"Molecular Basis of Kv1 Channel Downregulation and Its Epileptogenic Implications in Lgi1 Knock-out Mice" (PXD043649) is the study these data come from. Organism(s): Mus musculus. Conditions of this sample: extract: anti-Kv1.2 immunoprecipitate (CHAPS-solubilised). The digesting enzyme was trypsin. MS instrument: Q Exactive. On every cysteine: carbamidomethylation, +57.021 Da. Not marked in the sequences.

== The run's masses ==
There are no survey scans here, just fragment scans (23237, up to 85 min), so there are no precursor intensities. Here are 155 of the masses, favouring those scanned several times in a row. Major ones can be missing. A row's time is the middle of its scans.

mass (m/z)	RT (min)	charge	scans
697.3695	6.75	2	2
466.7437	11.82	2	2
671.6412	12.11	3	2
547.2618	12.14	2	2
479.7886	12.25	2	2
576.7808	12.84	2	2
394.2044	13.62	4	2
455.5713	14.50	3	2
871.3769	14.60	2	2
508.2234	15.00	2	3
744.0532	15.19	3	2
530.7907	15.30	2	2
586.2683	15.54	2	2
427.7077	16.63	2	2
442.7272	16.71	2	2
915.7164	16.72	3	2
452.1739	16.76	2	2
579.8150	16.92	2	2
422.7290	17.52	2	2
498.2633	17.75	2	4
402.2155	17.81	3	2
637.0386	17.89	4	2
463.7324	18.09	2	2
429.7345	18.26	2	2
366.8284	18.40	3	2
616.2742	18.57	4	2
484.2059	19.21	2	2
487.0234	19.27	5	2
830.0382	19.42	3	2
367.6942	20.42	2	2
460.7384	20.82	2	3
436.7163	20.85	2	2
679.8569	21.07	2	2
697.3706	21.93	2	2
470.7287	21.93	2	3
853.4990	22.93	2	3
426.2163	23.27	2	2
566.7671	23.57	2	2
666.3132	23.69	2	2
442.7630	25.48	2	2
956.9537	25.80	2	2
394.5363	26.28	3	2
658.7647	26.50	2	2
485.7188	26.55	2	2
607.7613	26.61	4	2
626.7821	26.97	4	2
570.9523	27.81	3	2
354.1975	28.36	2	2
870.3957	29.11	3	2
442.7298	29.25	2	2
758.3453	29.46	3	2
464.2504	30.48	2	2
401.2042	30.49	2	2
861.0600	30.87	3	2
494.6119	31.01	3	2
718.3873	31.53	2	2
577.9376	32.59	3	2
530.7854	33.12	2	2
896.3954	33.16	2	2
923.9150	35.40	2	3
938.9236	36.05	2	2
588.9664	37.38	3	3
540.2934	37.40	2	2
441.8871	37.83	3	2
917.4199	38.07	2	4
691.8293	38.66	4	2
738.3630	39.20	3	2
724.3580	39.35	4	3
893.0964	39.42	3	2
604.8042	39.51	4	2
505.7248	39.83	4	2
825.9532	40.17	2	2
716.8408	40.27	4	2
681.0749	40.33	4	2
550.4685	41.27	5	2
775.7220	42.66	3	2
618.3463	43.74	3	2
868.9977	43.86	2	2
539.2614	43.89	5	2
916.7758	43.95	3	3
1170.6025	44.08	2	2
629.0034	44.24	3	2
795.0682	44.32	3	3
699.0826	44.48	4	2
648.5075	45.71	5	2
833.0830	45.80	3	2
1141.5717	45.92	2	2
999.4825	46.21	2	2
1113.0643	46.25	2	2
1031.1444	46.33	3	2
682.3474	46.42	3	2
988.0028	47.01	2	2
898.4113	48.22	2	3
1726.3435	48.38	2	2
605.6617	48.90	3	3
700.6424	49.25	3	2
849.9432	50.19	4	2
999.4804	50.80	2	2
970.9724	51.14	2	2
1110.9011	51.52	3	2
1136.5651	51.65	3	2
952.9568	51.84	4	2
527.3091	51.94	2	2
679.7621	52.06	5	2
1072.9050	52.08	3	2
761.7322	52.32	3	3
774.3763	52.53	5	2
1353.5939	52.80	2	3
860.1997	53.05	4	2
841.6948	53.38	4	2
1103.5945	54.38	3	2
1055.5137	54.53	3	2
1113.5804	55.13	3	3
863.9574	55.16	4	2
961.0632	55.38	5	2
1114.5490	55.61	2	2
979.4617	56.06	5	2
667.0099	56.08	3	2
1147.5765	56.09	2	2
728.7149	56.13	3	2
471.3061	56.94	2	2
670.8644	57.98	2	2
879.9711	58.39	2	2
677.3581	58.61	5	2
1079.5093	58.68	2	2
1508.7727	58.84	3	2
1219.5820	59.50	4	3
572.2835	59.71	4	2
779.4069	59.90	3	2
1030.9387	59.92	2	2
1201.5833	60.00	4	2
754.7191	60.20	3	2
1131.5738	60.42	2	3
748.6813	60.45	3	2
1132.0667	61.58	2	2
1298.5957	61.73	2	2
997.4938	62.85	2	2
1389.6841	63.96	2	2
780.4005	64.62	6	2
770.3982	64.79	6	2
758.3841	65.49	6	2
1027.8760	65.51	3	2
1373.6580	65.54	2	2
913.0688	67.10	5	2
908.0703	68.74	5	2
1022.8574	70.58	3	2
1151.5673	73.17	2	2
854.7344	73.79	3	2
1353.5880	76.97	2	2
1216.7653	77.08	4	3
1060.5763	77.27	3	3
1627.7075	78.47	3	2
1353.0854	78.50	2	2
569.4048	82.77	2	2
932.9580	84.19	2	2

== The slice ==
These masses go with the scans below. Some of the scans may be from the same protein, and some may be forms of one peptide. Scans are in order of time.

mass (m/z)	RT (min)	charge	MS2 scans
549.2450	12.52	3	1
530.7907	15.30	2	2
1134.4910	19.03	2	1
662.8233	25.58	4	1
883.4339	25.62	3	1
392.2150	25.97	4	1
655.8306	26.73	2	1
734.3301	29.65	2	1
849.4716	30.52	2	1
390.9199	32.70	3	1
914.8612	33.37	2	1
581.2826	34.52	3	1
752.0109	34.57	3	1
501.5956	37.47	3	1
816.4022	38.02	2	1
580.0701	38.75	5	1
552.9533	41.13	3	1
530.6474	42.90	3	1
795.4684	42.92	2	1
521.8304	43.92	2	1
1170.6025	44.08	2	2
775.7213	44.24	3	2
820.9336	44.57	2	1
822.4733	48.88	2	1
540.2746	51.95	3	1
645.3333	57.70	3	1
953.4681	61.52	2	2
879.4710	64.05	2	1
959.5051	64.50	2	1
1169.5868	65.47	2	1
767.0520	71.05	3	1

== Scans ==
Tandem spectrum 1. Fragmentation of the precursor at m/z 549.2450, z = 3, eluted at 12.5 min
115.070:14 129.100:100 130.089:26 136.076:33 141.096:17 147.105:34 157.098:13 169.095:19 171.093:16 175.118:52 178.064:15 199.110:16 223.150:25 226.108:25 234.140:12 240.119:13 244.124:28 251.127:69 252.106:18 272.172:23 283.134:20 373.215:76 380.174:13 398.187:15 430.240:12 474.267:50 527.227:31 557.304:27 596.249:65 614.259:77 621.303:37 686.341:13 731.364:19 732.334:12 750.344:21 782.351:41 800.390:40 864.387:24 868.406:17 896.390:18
Identified fragments: 175.118 y1 +R; 373.215 y3 +PT; 474.267 y4 +T; 621.303 y5 +M[Oxidation]; 750.344 y6 +E; 864.387 y7 +N; 398.187 b3 +HLM[Oxidation]; 527.227 b4 +E; 614.259 b5 +S; 782.351 b7 +PA; 896.390 b8 +N; 557.304 y5-CH4SO; 686.341 y6-CH4SO; 732.334 y6-H2O; 800.390 y7-CH4SO; 380.174 b3-H2O; 596.249 b5-H2O; 169.095 PA internal
Candidate sequences:
1. HLM[Oxidation]ESPANEM[Oxidation]TPTR - 0.99

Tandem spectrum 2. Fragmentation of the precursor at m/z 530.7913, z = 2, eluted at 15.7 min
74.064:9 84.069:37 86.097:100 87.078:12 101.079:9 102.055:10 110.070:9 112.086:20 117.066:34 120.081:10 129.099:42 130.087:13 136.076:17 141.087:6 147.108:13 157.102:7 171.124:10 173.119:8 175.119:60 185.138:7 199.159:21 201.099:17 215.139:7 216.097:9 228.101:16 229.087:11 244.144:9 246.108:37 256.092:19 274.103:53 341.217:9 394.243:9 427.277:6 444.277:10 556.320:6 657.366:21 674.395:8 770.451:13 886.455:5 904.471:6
Identified fragments: 175.119 y1 +R; 674.395 y5; 886.455 b7; 556.320 y4-NH3; 657.366 y5-NH3; 102.055 a1; 86.097 imm L/I; 112.086 imm R-NH3
Candidate sequences:
1. EKETLERR - 0.80

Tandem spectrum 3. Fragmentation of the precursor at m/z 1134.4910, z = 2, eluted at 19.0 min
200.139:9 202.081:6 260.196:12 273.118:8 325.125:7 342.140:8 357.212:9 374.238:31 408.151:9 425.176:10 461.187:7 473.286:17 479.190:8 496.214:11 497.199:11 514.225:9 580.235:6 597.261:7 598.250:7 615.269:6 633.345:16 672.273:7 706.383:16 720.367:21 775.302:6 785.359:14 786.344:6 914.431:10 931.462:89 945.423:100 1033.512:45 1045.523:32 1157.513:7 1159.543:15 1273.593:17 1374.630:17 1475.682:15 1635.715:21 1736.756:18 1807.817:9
Identified fragments: 260.196 y2 +IK; 374.238 y3 +N; 720.367 y6 +SCV; 931.462 y8 +PN; 1159.543 y10 +NN; 1273.593 y11 +N; 1374.630 y12 +T; 1475.682 y13 +T; 1635.715 y14 +C; 1736.756 y15 +T; 1807.817 y16 +A; 273.118 b3 +TGN; 357.212 y3-NH3; 914.431 y8-NH3; 342.140 b4-H2O; 514.225 b6-H2O; 615.269 b7-H2O; 775.302 b8-H2O; 202.081 NS internal; 672.273 PNSCVN internal
Candidate sequences:
1. TGNSTATCTTNNNPNSCVNIK - 0.90

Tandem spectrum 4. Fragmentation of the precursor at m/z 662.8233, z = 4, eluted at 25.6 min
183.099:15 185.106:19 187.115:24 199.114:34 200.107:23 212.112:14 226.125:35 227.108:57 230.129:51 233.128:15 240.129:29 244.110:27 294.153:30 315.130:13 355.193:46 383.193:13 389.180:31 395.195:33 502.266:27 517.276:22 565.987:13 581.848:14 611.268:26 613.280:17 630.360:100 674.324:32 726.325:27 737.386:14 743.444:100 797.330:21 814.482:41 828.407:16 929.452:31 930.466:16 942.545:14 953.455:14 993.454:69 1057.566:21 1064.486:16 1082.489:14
Identified fragments: 395.195 y3 +TKM[Oxidation]; 611.268 y5 +SE; 797.330 y7 +AD; 993.454 y9 +PV; 674.324 y12^2 +PEK; 517.276 b4; 630.360 b5 +L; 743.444 b6 +I; 814.482 b7 +A; 942.545 b8 +Q; 1057.566 b9 +D; 828.407 b14^2; 929.452 y9-CH4SO; 315.130 AQD internal; 383.193 PVAD internal; 389.180 PYQ internal; 502.266 PYQL internal
Candidate sequences:
1. KPYQLIAQDN[Deamidated]EPEKPVADSETKM[Oxidation] - 0.65
2. KPYQLIAQDNEPEKPVADSETKM[Oxidation] at M+1 - 0.30
A deamidated peptide is hard to tell from a heavier isotope of the unmodified one.

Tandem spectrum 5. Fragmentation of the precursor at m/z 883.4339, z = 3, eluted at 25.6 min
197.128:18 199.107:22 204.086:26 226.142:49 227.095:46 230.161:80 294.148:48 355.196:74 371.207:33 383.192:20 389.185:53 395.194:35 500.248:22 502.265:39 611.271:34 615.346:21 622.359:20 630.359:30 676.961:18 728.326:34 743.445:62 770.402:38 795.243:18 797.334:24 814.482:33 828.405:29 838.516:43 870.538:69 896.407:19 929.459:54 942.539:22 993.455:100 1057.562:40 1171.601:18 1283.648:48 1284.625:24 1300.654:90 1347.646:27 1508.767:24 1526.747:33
Identified fragments: 294.148 y2 +KM[Oxidation]; 395.194 y3 +T; 611.271 y5 +SE; 797.334 y7 +AD; 896.407 y8 +V; 993.455 y9 +P; 1347.646 y12 +PEK; 630.359 b5; 743.445 b6 +I; 814.482 b7 +A; 942.539 b8 +Q; 1057.562 b9 +D; 1171.601 b10 +N; 1300.654 b11 +E; 1526.747 b13 +PE; 929.459 y9-CH4SO; 1283.648 y12-CH4SO; 371.207 b3-H2O; 500.248 b4-NH3; 197.128 PV internal; 355.196 PEK internal; 383.192 PVAD internal; 389.185 PYQ internal; 502.265 PYQL internal; 615.346 PYQLI internal; 622.359 PEKPVA internal
Candidate sequences:
1. KPYQLIAQDNEPEKPVADSETKM[Oxidation] at M+1 - 0.90

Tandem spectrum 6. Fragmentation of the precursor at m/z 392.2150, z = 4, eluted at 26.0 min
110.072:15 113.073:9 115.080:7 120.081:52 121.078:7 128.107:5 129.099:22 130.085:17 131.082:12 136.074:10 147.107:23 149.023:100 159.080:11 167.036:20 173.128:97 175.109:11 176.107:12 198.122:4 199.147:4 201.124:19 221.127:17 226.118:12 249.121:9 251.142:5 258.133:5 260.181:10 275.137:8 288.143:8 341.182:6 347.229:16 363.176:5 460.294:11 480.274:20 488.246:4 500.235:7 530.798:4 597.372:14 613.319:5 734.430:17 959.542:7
Identified fragments: 347.229 y3 +SLK; 597.372 y5 +HI; 734.430 y6 +H; 959.542 y8 +PQ; 480.274 y8^2; 530.798 y9^2 +T; 201.124 b2 +SL; 130.085 y1-NH3; 341.182 b4-H2O; 488.246 b5-H2O; 173.128 a2; 198.122 PQ-CO internal; 226.118 PQ internal; 363.176 PQH internal; 500.235 PQHH internal; 613.319 PQHHI internal; 110.072 imm H; 120.081 imm F
Candidate sequences:
1. SLGTFTPQHHISLK - 0.90

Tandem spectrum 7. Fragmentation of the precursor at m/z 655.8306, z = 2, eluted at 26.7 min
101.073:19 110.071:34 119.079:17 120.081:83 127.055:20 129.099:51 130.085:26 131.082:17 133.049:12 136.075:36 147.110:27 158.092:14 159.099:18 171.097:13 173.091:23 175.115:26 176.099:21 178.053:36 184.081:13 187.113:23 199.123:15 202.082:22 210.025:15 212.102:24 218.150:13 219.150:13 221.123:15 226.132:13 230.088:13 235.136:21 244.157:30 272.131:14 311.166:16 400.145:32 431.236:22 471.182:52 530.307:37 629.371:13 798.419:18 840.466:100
Identified fragments: 431.236 y4; 530.307 y5 +V; 629.371 y6 +V; 840.466 y8 +PN; 400.145 b4; 471.182 b5 +A; 158.092 y1-NH3
Candidate sequences:
1. [Gln->pyro-Glu]-QSSNAPNVVNAAR - 0.90

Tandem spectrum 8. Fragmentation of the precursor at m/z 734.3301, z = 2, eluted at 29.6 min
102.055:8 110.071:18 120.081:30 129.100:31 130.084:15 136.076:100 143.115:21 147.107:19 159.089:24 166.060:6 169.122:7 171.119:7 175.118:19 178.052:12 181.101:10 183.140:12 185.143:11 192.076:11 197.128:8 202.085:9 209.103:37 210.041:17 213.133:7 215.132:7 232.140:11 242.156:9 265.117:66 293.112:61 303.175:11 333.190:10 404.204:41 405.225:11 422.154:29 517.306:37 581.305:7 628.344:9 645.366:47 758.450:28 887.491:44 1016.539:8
Identified fragments: 333.190 y2 +WK; 581.305 y4 +TF; 209.103 b2 +AH; 130.084 y1-NH3; 110.071 imm H; 120.081 imm F; 159.089 imm W
Candidate sequences:
1. AHTM[Oxidation]TDDVTFWK - 0.90

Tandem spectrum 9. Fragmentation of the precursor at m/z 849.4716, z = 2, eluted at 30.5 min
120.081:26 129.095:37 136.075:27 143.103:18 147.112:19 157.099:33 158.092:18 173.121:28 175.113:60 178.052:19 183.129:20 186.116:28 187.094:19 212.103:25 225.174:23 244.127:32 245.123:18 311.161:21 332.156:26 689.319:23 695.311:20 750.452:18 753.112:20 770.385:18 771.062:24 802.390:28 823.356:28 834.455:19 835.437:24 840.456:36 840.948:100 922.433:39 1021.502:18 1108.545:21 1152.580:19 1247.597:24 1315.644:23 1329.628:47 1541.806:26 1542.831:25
Identified fragments: 147.112 y1 +K; 1152.580 y10; 1315.644 y11 +Y; 1541.806 y13 +II; 840.456 prec-H2O^2; 840.948 prec-NH3^2; 120.081 imm F; 136.075 imm Y
Candidate sequences:
1. RIIYFQDEGSLTKK - 0.65

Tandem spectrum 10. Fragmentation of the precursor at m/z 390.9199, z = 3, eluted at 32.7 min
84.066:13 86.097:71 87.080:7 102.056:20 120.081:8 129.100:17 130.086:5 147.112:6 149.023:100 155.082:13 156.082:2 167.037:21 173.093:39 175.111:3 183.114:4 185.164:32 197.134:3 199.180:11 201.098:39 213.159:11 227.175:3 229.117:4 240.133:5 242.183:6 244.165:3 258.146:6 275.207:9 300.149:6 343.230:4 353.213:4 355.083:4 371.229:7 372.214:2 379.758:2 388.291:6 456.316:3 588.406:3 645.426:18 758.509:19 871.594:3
Identified fragments: 147.112 y1 +K; 275.207 y2 +K; 388.291 y3 +I; 588.406 y5 +SI; 645.426 y6 +G; 758.509 y7 +L; 379.758 y7^2; 871.594 y8 +I; 129.100 y1-H2O; 130.086 y1-NH3; 173.093 a2; 240.133 LGS-H2O internal; 258.146 LGS internal; 371.229 ILGS internal; 86.097 imm L/I; 102.056 imm E
Candidate sequences:
1. AEVILGSIIKK - 0.99

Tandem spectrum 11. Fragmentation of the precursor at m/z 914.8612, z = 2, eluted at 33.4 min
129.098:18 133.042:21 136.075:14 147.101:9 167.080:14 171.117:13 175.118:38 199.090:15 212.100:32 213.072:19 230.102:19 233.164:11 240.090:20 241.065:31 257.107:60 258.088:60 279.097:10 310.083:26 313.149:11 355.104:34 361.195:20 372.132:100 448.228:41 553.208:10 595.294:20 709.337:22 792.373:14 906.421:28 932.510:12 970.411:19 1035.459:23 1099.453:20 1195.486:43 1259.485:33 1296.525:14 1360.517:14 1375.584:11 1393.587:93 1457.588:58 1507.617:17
Identified fragments: 175.118 y1 +R; 361.195 y2 +W; 448.228 y3 +S; 595.294 y4 +F; 709.337 y5 +N; 970.411 y7 +NM[Oxidation]; 1099.453 y8 +E; 1259.485 y9 +C; 1360.517 y10 +T; 1457.588 y11 +P; 258.088 b2 +CP; 372.132 b3 +N; 792.373 y6-CH4SO; 906.421 y7-CH4SO; 1035.459 y8-CH4SO; 1195.486 y9-CH4SO; 1393.587 y11-CH4SO; 355.104 b3-NH3; 553.208 b5-NH3; 133.042 a1; 212.100 PN internal; 313.149 NPT internal
Candidate sequences:
1. CPNPTCENM[Oxidation]NFSWR - 0.99

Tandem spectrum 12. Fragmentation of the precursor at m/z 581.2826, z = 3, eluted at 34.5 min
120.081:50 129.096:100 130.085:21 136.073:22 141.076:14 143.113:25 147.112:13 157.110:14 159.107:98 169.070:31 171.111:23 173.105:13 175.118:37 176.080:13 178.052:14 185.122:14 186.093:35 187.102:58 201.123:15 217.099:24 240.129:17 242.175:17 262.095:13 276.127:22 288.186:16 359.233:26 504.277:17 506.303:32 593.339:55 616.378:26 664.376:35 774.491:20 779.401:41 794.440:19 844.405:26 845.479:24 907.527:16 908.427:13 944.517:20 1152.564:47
Identified fragments: 175.118 y1 +R; 506.303 y4 +FAL; 593.339 y5 +S; 664.376 y6 +A; 779.401 y7 +D; 1152.564 y10 +PFE; 120.081 imm F
Candidate sequences:
1. GQM[Oxidation]QKPFEDASFALR at M+1 - 0.75
2. GQM[Oxidation]EKPFEDASFALR - 0.15
More than one peptide fits the precursor and some of the fragments.

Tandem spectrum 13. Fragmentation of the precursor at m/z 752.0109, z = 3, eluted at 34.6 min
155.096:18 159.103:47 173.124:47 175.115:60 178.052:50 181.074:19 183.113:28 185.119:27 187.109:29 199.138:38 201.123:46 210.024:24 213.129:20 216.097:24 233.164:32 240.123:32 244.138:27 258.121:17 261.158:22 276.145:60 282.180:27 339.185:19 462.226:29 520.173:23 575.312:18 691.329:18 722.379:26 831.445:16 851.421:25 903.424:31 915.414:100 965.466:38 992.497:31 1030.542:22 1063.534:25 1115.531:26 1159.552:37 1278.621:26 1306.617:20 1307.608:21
Identified fragments: 462.226 y4; 575.312 y5 +I; 722.379 y6 +F; 851.421 y7 +E; 965.466 y8 +N; 1159.552 y10 +GH; 1306.617 y11 +F; 201.123 b2 +IS; 183.113 b2-H2O; 282.180 b3-H2O
Candidate sequences:
1. ISVCDEDKFGHNEFIGETR at M+1 - 0.85

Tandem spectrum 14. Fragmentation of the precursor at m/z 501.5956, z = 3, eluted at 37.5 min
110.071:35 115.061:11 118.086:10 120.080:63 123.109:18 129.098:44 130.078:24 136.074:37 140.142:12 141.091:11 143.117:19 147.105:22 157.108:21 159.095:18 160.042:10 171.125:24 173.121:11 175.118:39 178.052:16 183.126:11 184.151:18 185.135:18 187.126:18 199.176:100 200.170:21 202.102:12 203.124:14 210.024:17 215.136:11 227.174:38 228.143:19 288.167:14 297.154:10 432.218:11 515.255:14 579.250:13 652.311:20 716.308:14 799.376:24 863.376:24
Identified fragments: 175.118 y1 +R; 432.218 y4 +GAE; 579.250 y5 +M[Oxidation]; 716.308 y6 +H; 863.376 y7 +F; 227.174 b2 +LL; 157.108 y1-H2O; 515.255 y5-CH4SO; 652.311 y6-CH4SO; 799.376 y7-CH4SO; 110.071 imm H; 120.080 imm F
Candidate sequences:
1. LLINSVFHM[Oxidation]GAER - 0.99

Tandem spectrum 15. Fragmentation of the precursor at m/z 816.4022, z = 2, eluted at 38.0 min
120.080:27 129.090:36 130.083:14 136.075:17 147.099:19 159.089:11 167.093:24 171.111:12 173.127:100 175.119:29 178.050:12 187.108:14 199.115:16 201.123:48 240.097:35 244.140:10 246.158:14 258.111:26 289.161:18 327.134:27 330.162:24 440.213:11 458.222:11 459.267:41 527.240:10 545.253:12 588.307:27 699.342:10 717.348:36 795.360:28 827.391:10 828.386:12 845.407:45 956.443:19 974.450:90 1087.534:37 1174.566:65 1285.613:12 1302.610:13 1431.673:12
Identified fragments: 175.119 y1 +R; 289.161 y2 +N; 459.267 y4 +GL; 588.307 y5 +E; 717.348 y6 +E; 845.407 y7 +Q; 974.450 y8 +E; 1087.534 y9 +I; 1174.566 y10 +S; 1431.673 y12 +EQ; 201.123 b2 +SI; 330.162 b3 +E; 458.222 b4 +Q; 545.253 b5 +S; 699.342 y6-H2O; 827.391 y7-H2O; 828.386 y7-NH3; 956.443 y8-H2O; 440.213 b4-H2O; 527.240 b5-H2O; 173.127 a2; 171.111 GL internal
Candidate sequences:
1. SIEQSIEQEEGLNR - 0.99

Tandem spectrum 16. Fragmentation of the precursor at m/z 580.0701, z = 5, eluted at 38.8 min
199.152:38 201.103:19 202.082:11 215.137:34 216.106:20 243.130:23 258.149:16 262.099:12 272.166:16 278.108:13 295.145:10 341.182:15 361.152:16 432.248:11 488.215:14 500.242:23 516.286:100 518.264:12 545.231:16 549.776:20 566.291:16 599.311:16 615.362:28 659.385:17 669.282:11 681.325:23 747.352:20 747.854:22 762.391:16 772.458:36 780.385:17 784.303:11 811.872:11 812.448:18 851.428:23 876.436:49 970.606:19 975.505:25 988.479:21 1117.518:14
Identified fragments: 566.291 y4; 780.385 y6 +VD; 851.428 y7 +A; 988.479 y8 +H; 1117.518 y9 +E; 747.352 y12^2 +YNV; 811.872 y13^2 +E; 747.854 y12^2 isotope
Candidate sequences:
1. VESQGEM[Oxidation]IDRIEYNVEHAVDYVER - 0.90

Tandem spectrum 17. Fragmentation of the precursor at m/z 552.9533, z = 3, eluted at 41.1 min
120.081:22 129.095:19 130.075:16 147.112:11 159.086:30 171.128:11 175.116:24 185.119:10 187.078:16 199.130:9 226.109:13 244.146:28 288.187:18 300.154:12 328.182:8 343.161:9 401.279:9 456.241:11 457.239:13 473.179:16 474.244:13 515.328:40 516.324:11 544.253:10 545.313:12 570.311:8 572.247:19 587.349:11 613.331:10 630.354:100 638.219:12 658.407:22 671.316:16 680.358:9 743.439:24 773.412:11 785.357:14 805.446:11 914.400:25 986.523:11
Identified fragments: 175.116 y1 +R; 515.328 y4 +NIL; 630.354 y5 +D; 743.439 y6 +I; 986.523 y8 +NE; 473.179 b4; 572.247 b5 +V; 671.316 b6 +V; 785.357 b7 +N; 914.400 b8 +E; 613.331 y5-NH3; 544.253 a5; 343.161 VNE internal; 456.241 VNEI internal
Candidate sequences:
1. M[Oxidation]TSHVVNEIDNILR - 0.99

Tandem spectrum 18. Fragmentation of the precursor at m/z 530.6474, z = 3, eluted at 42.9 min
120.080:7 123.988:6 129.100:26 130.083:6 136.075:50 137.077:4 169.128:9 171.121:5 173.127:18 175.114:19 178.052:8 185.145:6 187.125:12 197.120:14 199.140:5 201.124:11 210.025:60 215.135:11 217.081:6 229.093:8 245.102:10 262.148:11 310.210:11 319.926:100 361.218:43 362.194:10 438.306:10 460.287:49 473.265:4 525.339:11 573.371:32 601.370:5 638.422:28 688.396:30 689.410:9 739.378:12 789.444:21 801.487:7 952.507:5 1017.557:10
Identified fragments: 262.148 y2 +SR; 361.218 y3 +V; 460.287 y4 +V; 573.371 y5 +L; 688.396 y6 +D; 789.444 y7 +T; 952.507 y8 +Y; 201.124 b2 +SL; 525.339 b5 +KPV; 638.422 b6 +L; 801.487 b7 +Y; 1017.557 b9 +TD; 173.127 a2; 217.081 TD internal; 310.210 PVL internal; 438.306 LKPV internal; 136.075 imm Y
Candidate sequences:
1. SLKPVLYTDLVVSR - 0.99

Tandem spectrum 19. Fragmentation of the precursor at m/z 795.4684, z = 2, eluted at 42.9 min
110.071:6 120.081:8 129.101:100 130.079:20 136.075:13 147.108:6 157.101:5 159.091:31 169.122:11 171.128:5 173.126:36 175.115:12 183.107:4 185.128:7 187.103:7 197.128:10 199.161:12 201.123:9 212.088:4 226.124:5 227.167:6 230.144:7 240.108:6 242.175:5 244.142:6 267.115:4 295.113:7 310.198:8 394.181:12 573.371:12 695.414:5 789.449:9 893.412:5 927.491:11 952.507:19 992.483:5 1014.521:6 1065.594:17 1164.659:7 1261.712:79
Same neutral mass as scan 18, at another charge and at about the same time. Shared peaks include that scan's b2, y5, y7 and y8.
Identified fragments: 573.371 y5; 789.449 y7 +TD; 952.507 y8 +Y; 1065.594 y9 +L; 1164.659 y10 +V; 1261.712 y11 +P; 695.414 y12^2 +K; 201.123 b2 +SL; 244.142 y2-H2O; 173.126 a2; 136.075 imm Y
Candidate sequences:
1. SLKPVLYTDLVVSR - 0.99

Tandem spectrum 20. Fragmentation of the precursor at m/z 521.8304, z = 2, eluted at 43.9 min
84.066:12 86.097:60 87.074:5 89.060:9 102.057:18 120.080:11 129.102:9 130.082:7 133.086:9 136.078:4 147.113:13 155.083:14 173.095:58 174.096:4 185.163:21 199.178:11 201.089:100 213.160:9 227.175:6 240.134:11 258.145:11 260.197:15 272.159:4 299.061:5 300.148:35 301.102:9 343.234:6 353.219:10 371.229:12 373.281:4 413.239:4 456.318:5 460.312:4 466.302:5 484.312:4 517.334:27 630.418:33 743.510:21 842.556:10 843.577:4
Relative to scan 10, this peptide measures about 128.09 Da lighter. Recurring here: that scan's y1. Shifted by that mass: scan 10's y3 to 260.197 (y2 here), y5 to 460.312 (y4 here), y6 to 517.334 (y5 here), y7 to 630.418 (y6 here), y8 to 743.510 (y7 here).
Identified fragments: 147.113 y1 +K; 260.197 y2 +I; 373.281 y3 +I; 460.312 y4 +S; 517.334 y5 +G; 630.418 y6 +L; 743.510 y7 +I; 201.089 b2 +AE; 413.239 b4 +VI; 129.102 y1-H2O; 272.159 a3; 213.160 VI internal; 227.175 IL internal; 240.134 LGS-H2O internal; 258.145 LGS internal; 371.229 ILGS internal; 86.097 imm L/I
Candidate sequences:
1. AEVILGSIIK - 0.99

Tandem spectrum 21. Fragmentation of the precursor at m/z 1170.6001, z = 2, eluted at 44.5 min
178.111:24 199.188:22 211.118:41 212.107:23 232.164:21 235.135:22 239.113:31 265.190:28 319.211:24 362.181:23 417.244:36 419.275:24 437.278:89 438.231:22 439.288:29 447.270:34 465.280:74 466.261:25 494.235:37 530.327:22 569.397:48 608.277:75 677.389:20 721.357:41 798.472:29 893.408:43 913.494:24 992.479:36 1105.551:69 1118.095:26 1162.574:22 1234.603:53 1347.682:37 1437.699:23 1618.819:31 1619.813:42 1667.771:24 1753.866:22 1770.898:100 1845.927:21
Identified fragments: 494.235 y4; 721.357 y6 +NI; 1162.574 b9; 1618.819 b13; 1845.927 b15 +NI; 1619.813 b13 isotope
Candidate sequences:
1. MCRNIFVLQQNLTNITMSR at M+1 - 0.60

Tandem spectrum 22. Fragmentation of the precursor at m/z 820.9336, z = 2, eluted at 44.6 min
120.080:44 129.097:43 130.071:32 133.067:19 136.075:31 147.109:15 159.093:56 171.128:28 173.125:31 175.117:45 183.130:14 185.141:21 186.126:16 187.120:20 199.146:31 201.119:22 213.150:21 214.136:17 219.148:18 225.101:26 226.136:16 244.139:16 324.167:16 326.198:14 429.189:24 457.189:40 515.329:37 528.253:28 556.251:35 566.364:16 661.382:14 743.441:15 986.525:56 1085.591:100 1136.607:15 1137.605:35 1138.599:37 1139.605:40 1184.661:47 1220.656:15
Against scan 17, this peptide measures about 15.99 Da lighter. Shared peaks include that scan's y1, y4, y6 and y8. Shifted by that mass: that scan's b4 to 457.189, b5 to 556.251.
Identified fragments: 175.117 y1 +R; 515.329 y4 +NIL; 743.441 y6 +ID; 986.525 y8 +NE; 1085.591 y9 +V; 1184.661 y10 +V; 457.189 b4; 556.251 b5 +V; 429.189 a4; 324.167 SHV internal
Candidate sequences:
1. MTSHVVNEIDNILR - 0.90

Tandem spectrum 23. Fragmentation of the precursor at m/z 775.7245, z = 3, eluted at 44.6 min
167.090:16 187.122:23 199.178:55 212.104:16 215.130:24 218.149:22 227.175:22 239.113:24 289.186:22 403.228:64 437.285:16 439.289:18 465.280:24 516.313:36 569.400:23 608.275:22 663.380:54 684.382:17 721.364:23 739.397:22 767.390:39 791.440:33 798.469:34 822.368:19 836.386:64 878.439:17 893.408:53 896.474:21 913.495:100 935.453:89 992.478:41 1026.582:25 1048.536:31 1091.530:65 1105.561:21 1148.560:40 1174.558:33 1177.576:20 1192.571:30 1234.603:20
Identified fragments: 1048.536 y8; 1105.561 y9 +G; 1234.603 y10 +E; 767.390 y13^2 +IAD; 992.478 y17^2; 1091.530 b10; 212.104 b2-NH3
Candidate sequences:
1. [Carbamyl]-GKLFDSTIADEGTWTLEDRK - 0.30

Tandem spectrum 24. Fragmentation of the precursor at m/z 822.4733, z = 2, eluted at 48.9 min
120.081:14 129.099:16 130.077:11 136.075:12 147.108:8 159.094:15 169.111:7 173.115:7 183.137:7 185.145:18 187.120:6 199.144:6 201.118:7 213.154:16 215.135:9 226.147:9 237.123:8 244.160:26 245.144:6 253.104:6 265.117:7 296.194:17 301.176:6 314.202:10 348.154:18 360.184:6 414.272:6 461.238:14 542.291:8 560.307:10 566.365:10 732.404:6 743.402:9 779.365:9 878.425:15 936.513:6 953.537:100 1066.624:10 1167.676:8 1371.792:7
Identified fragments: 414.272 y4; 743.402 y7 +SNQ; 953.537 y9 +PI; 1066.624 y10 +I; 1167.676 y11 +T; 314.202 b3 +VLT; 936.513 y9-NH3; 296.194 b3-H2O; 560.307 b5-H2O; 136.075 imm Y
Candidate sequences:
1. VLTYTIPISNQLGPK - 0.90

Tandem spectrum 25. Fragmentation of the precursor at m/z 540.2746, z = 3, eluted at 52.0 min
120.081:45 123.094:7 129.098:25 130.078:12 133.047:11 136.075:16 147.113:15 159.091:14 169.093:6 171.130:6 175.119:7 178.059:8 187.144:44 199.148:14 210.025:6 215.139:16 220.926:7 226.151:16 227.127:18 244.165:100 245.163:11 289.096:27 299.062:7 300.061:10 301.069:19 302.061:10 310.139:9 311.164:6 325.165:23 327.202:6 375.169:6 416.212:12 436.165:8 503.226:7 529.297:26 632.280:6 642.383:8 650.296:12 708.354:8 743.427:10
Identified fragments: 147.113 y1 +K; 244.165 y2 +P; 416.212 y4 +GD; 529.297 y5 +L; 642.383 y6 +L; 743.427 y7 +T; 215.139 b2 +TL; 375.169 b3 +C; 503.226 b4 +Q; 650.296 b5 +F; 632.280 b5-H2O; 187.144 a2; 289.096 CQ internal; 436.165 CQF internal; 120.081 imm F
Candidate sequences:
1. TLCQFPETLLGDPK - 0.99

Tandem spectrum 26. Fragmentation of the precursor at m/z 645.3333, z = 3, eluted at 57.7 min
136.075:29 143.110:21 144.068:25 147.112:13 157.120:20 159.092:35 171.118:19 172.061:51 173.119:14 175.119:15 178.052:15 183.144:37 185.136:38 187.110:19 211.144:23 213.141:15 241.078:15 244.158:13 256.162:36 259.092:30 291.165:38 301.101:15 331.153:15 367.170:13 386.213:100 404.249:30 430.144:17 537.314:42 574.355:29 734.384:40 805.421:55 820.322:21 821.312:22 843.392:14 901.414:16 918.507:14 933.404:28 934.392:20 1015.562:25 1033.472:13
Identified fragments: 147.112 y1 +K; 291.165 y3 +SG; 404.249 y4 +I; 574.355 y6 +GI; 734.384 y7 +C; 805.421 y8 +A; 918.507 y9 +L; 1015.562 y10 +P; 187.110 y2-NH3; 901.414 b9-H2O; 159.092 imm W
Candidate sequences:
1. IGVGAM[Oxidation]TWSPLACGIISGK - 0.90

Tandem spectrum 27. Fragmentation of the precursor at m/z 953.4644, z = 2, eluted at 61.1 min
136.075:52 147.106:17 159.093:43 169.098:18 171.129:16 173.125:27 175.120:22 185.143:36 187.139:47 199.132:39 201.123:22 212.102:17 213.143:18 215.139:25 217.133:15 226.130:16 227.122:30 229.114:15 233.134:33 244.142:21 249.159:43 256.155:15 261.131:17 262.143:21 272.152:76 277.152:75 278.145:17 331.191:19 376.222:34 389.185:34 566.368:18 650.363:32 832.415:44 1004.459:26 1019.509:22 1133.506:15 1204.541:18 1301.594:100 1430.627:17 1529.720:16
Identified fragments: 832.415 y6; 1204.541 y9 +NEE; 215.139 b2 +TL; 136.075 imm Y
Candidate sequences:
1. TLNPEFNEEFFYDIK - 0.60

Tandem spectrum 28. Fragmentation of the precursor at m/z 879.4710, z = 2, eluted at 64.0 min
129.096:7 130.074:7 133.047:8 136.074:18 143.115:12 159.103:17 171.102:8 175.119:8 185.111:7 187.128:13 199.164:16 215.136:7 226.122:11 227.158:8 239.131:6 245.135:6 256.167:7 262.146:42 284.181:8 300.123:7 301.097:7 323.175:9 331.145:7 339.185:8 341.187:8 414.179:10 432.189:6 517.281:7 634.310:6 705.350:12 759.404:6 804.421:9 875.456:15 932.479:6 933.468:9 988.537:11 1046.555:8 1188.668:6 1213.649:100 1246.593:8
Identified fragments: 175.119 y1 +R; 634.310 y4 +WCL; 705.350 y5 +A; 804.421 y6 +V; 875.456 y7 +A; 988.537 y8 +L; 1213.649 y10 +PQ; 331.145 b3 +LGC; 432.189 b4 +T; 414.179 b4-H2O; 143.115 a2
Candidate sequences:
1. LGCTLPQLAVAWCLR - 0.99

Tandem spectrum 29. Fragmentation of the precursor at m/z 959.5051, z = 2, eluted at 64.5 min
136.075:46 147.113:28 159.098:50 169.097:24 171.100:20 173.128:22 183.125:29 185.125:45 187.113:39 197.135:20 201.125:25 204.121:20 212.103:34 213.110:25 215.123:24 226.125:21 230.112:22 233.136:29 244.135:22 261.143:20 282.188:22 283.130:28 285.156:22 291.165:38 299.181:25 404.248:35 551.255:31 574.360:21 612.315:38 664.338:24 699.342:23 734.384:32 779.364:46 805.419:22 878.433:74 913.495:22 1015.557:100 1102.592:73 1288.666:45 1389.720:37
Compared with scan 26, the neutral mass is about 15.98 Da lighter. Recurring here: scan 26's y1, y3, y4, y6, y7, y8 and y10.
Identified fragments: 147.113 y1 +K; 291.165 y3 +SG; 404.248 y4 +I; 574.360 y6 +GI; 734.384 y7 +C; 805.419 y8 +A; 1015.557 y10 +PL; 1102.592 y11 +S; 1288.666 y12 +W; 1389.720 y13 +T; 612.315 b7-H2O; 285.156 GVGA internal
Candidate sequences:
1. IGVGAMTWSPLACGIISGK - 0.99

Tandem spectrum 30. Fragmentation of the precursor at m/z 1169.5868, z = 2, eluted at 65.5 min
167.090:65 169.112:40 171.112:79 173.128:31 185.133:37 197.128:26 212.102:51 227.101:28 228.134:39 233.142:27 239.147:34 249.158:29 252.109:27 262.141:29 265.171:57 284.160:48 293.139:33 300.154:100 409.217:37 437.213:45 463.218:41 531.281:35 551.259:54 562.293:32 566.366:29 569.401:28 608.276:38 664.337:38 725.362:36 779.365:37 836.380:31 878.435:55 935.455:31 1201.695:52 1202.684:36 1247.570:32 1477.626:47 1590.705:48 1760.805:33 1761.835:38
Identified fragments: 562.293 y5; 725.362 y6 +Y; 171.112 b2 +GL; 300.154 b3 +E
Candidate sequences:
1. GLEWIGIIYASGSTYYASWAK at M+2 - 0.45

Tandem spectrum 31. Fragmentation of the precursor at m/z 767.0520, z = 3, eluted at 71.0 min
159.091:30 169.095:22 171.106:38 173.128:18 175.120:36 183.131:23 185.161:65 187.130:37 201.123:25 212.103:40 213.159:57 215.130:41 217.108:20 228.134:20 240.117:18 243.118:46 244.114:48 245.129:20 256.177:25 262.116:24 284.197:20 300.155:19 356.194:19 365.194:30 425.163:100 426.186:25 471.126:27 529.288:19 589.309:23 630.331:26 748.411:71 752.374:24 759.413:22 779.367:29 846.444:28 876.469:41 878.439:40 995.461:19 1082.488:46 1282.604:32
Identified fragments: 175.120 y1 +R; 748.411 y6; 876.469 y7 +Q; 630.331 b5
Candidate sequences:
1. LQQM[Oxidation]LFSDSPFLQGFLQQR - 0.60

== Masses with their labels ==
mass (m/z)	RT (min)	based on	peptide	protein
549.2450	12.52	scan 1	HLM[Oxidation]ESPANEM[Oxidation]TPTR	Lap3
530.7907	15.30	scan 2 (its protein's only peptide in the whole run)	EKETLERR (uncertain)	Mtus2, if the peptide is right (rests on one peptide)
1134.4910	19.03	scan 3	TGNSTATCTTNNNPNSCVNIK	Kcna3
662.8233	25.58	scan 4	KPYQLIAQDN[Deamidated]EPEKPVADSETKM[Oxidation] (uncertain)	Slc1a3
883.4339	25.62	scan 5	KPYQLIAQDNEPEKPVADSETKM[Oxidation] at M+1	Slc1a3
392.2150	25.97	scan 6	SLGTFTPQHHISLK	Kcnab1
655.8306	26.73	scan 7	[Gln->pyro-Glu]-QSSNAPNVVNAAR	Kcnab1
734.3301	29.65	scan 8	AHTM[Oxidation]TDDVTFWK	Cltc
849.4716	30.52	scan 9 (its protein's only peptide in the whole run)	RIIYFQDEGSLTKK (uncertain)	Spon1, if the peptide is right (rests on one peptide)
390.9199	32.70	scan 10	AEVILGSIIKK	Kcnab1
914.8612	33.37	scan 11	CPNPTCENM[Oxidation]NFSWR	Fus
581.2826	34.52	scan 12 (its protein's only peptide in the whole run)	GQM[Oxidation]QKPFEDASFALR at M+1 (uncertain)	Pin1, if the peptide is right (rests on one peptide)
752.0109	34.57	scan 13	ISVCDEDKFGHNEFIGETR at M+1	Rph3a
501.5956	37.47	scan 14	LLINSVFHM[Oxidation]GAER	Gramd1a
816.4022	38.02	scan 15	SIEQSIEQEEGLNR	Stx1a
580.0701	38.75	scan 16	VESQGEM[Oxidation]IDRIEYNVEHAVDYVER	Stx1a
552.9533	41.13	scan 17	M[Oxidation]TSHVVNEIDNILR	Kcnab1
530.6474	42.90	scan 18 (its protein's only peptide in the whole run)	SLKPVLYTDLVVSR	Psd (rests on one peptide)
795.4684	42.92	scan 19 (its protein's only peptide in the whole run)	SLKPVLYTDLVVSR	Psd (rests on one peptide)
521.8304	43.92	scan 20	AEVILGSIIK	Kcnab1
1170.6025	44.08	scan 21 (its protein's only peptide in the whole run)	MCRNIFVLQQNLTNITMSR at M+1 (uncertain)	Exoc4, if the peptide is right (rests on one peptide)
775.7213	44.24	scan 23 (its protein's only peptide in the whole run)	[Carbamyl]-GKLFDSTIADEGTWTLEDRK (only a guess)	Nudcd2, if the peptide is right (rests on one peptide)
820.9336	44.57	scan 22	MTSHVVNEIDNILR	Kcnab1
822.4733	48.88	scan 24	VLTYTIPISNQLGPK	Gramd1a
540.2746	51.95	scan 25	TLCQFPETLLGDPK	Kcna3
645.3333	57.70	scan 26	IGVGAM[Oxidation]TWSPLACGIISGK	Kcnab1
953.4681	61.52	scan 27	TLNPEFNEEFFYDIK (uncertain)	Rph3a, if the peptide is right
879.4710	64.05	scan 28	LGCTLPQLAVAWCLR	Kcnab1
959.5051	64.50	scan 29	IGVGAMTWSPLACGIISGK	Kcnab1
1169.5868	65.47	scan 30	GLEWIGIIYASGSTYYASWAK at M+2 (only a guess)	-
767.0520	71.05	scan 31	LQQM[Oxidation]LFSDSPFLQGFLQQR (uncertain)	Gramd1a, if the peptide is right

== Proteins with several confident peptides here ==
- Scans 3 and 25: 2 peptides of Potassium voltage-gated channel subfamily A member 3 (Kcna3, P16390). These scans cover residues 74-87 and 502-522 of its 528 residues.
- Scans 6, 7, 10, 17, 20, 22, 26, 28 and 29: 7 peptides of Voltage-gated potassium channel subunit beta-1 (Kcnab1, P63143). These scans cover residues 25-37, 49-62, 129-139, 270-288, 333-347 and 377-390 of its 401 residues.
- Scans 14 and 24: 2 peptides of Protein Aster-A (Gramd1a, Q8VEF1). These scans cover residues 372-384 and 424-438 of its 722 residues. Scan 31 may belong here too.
- Scans 15 and 16: 2 peptides of Syntaxin-1A (Stx1a, O35526). These scans cover residues 95-108 and 223-246 of its 288 residues.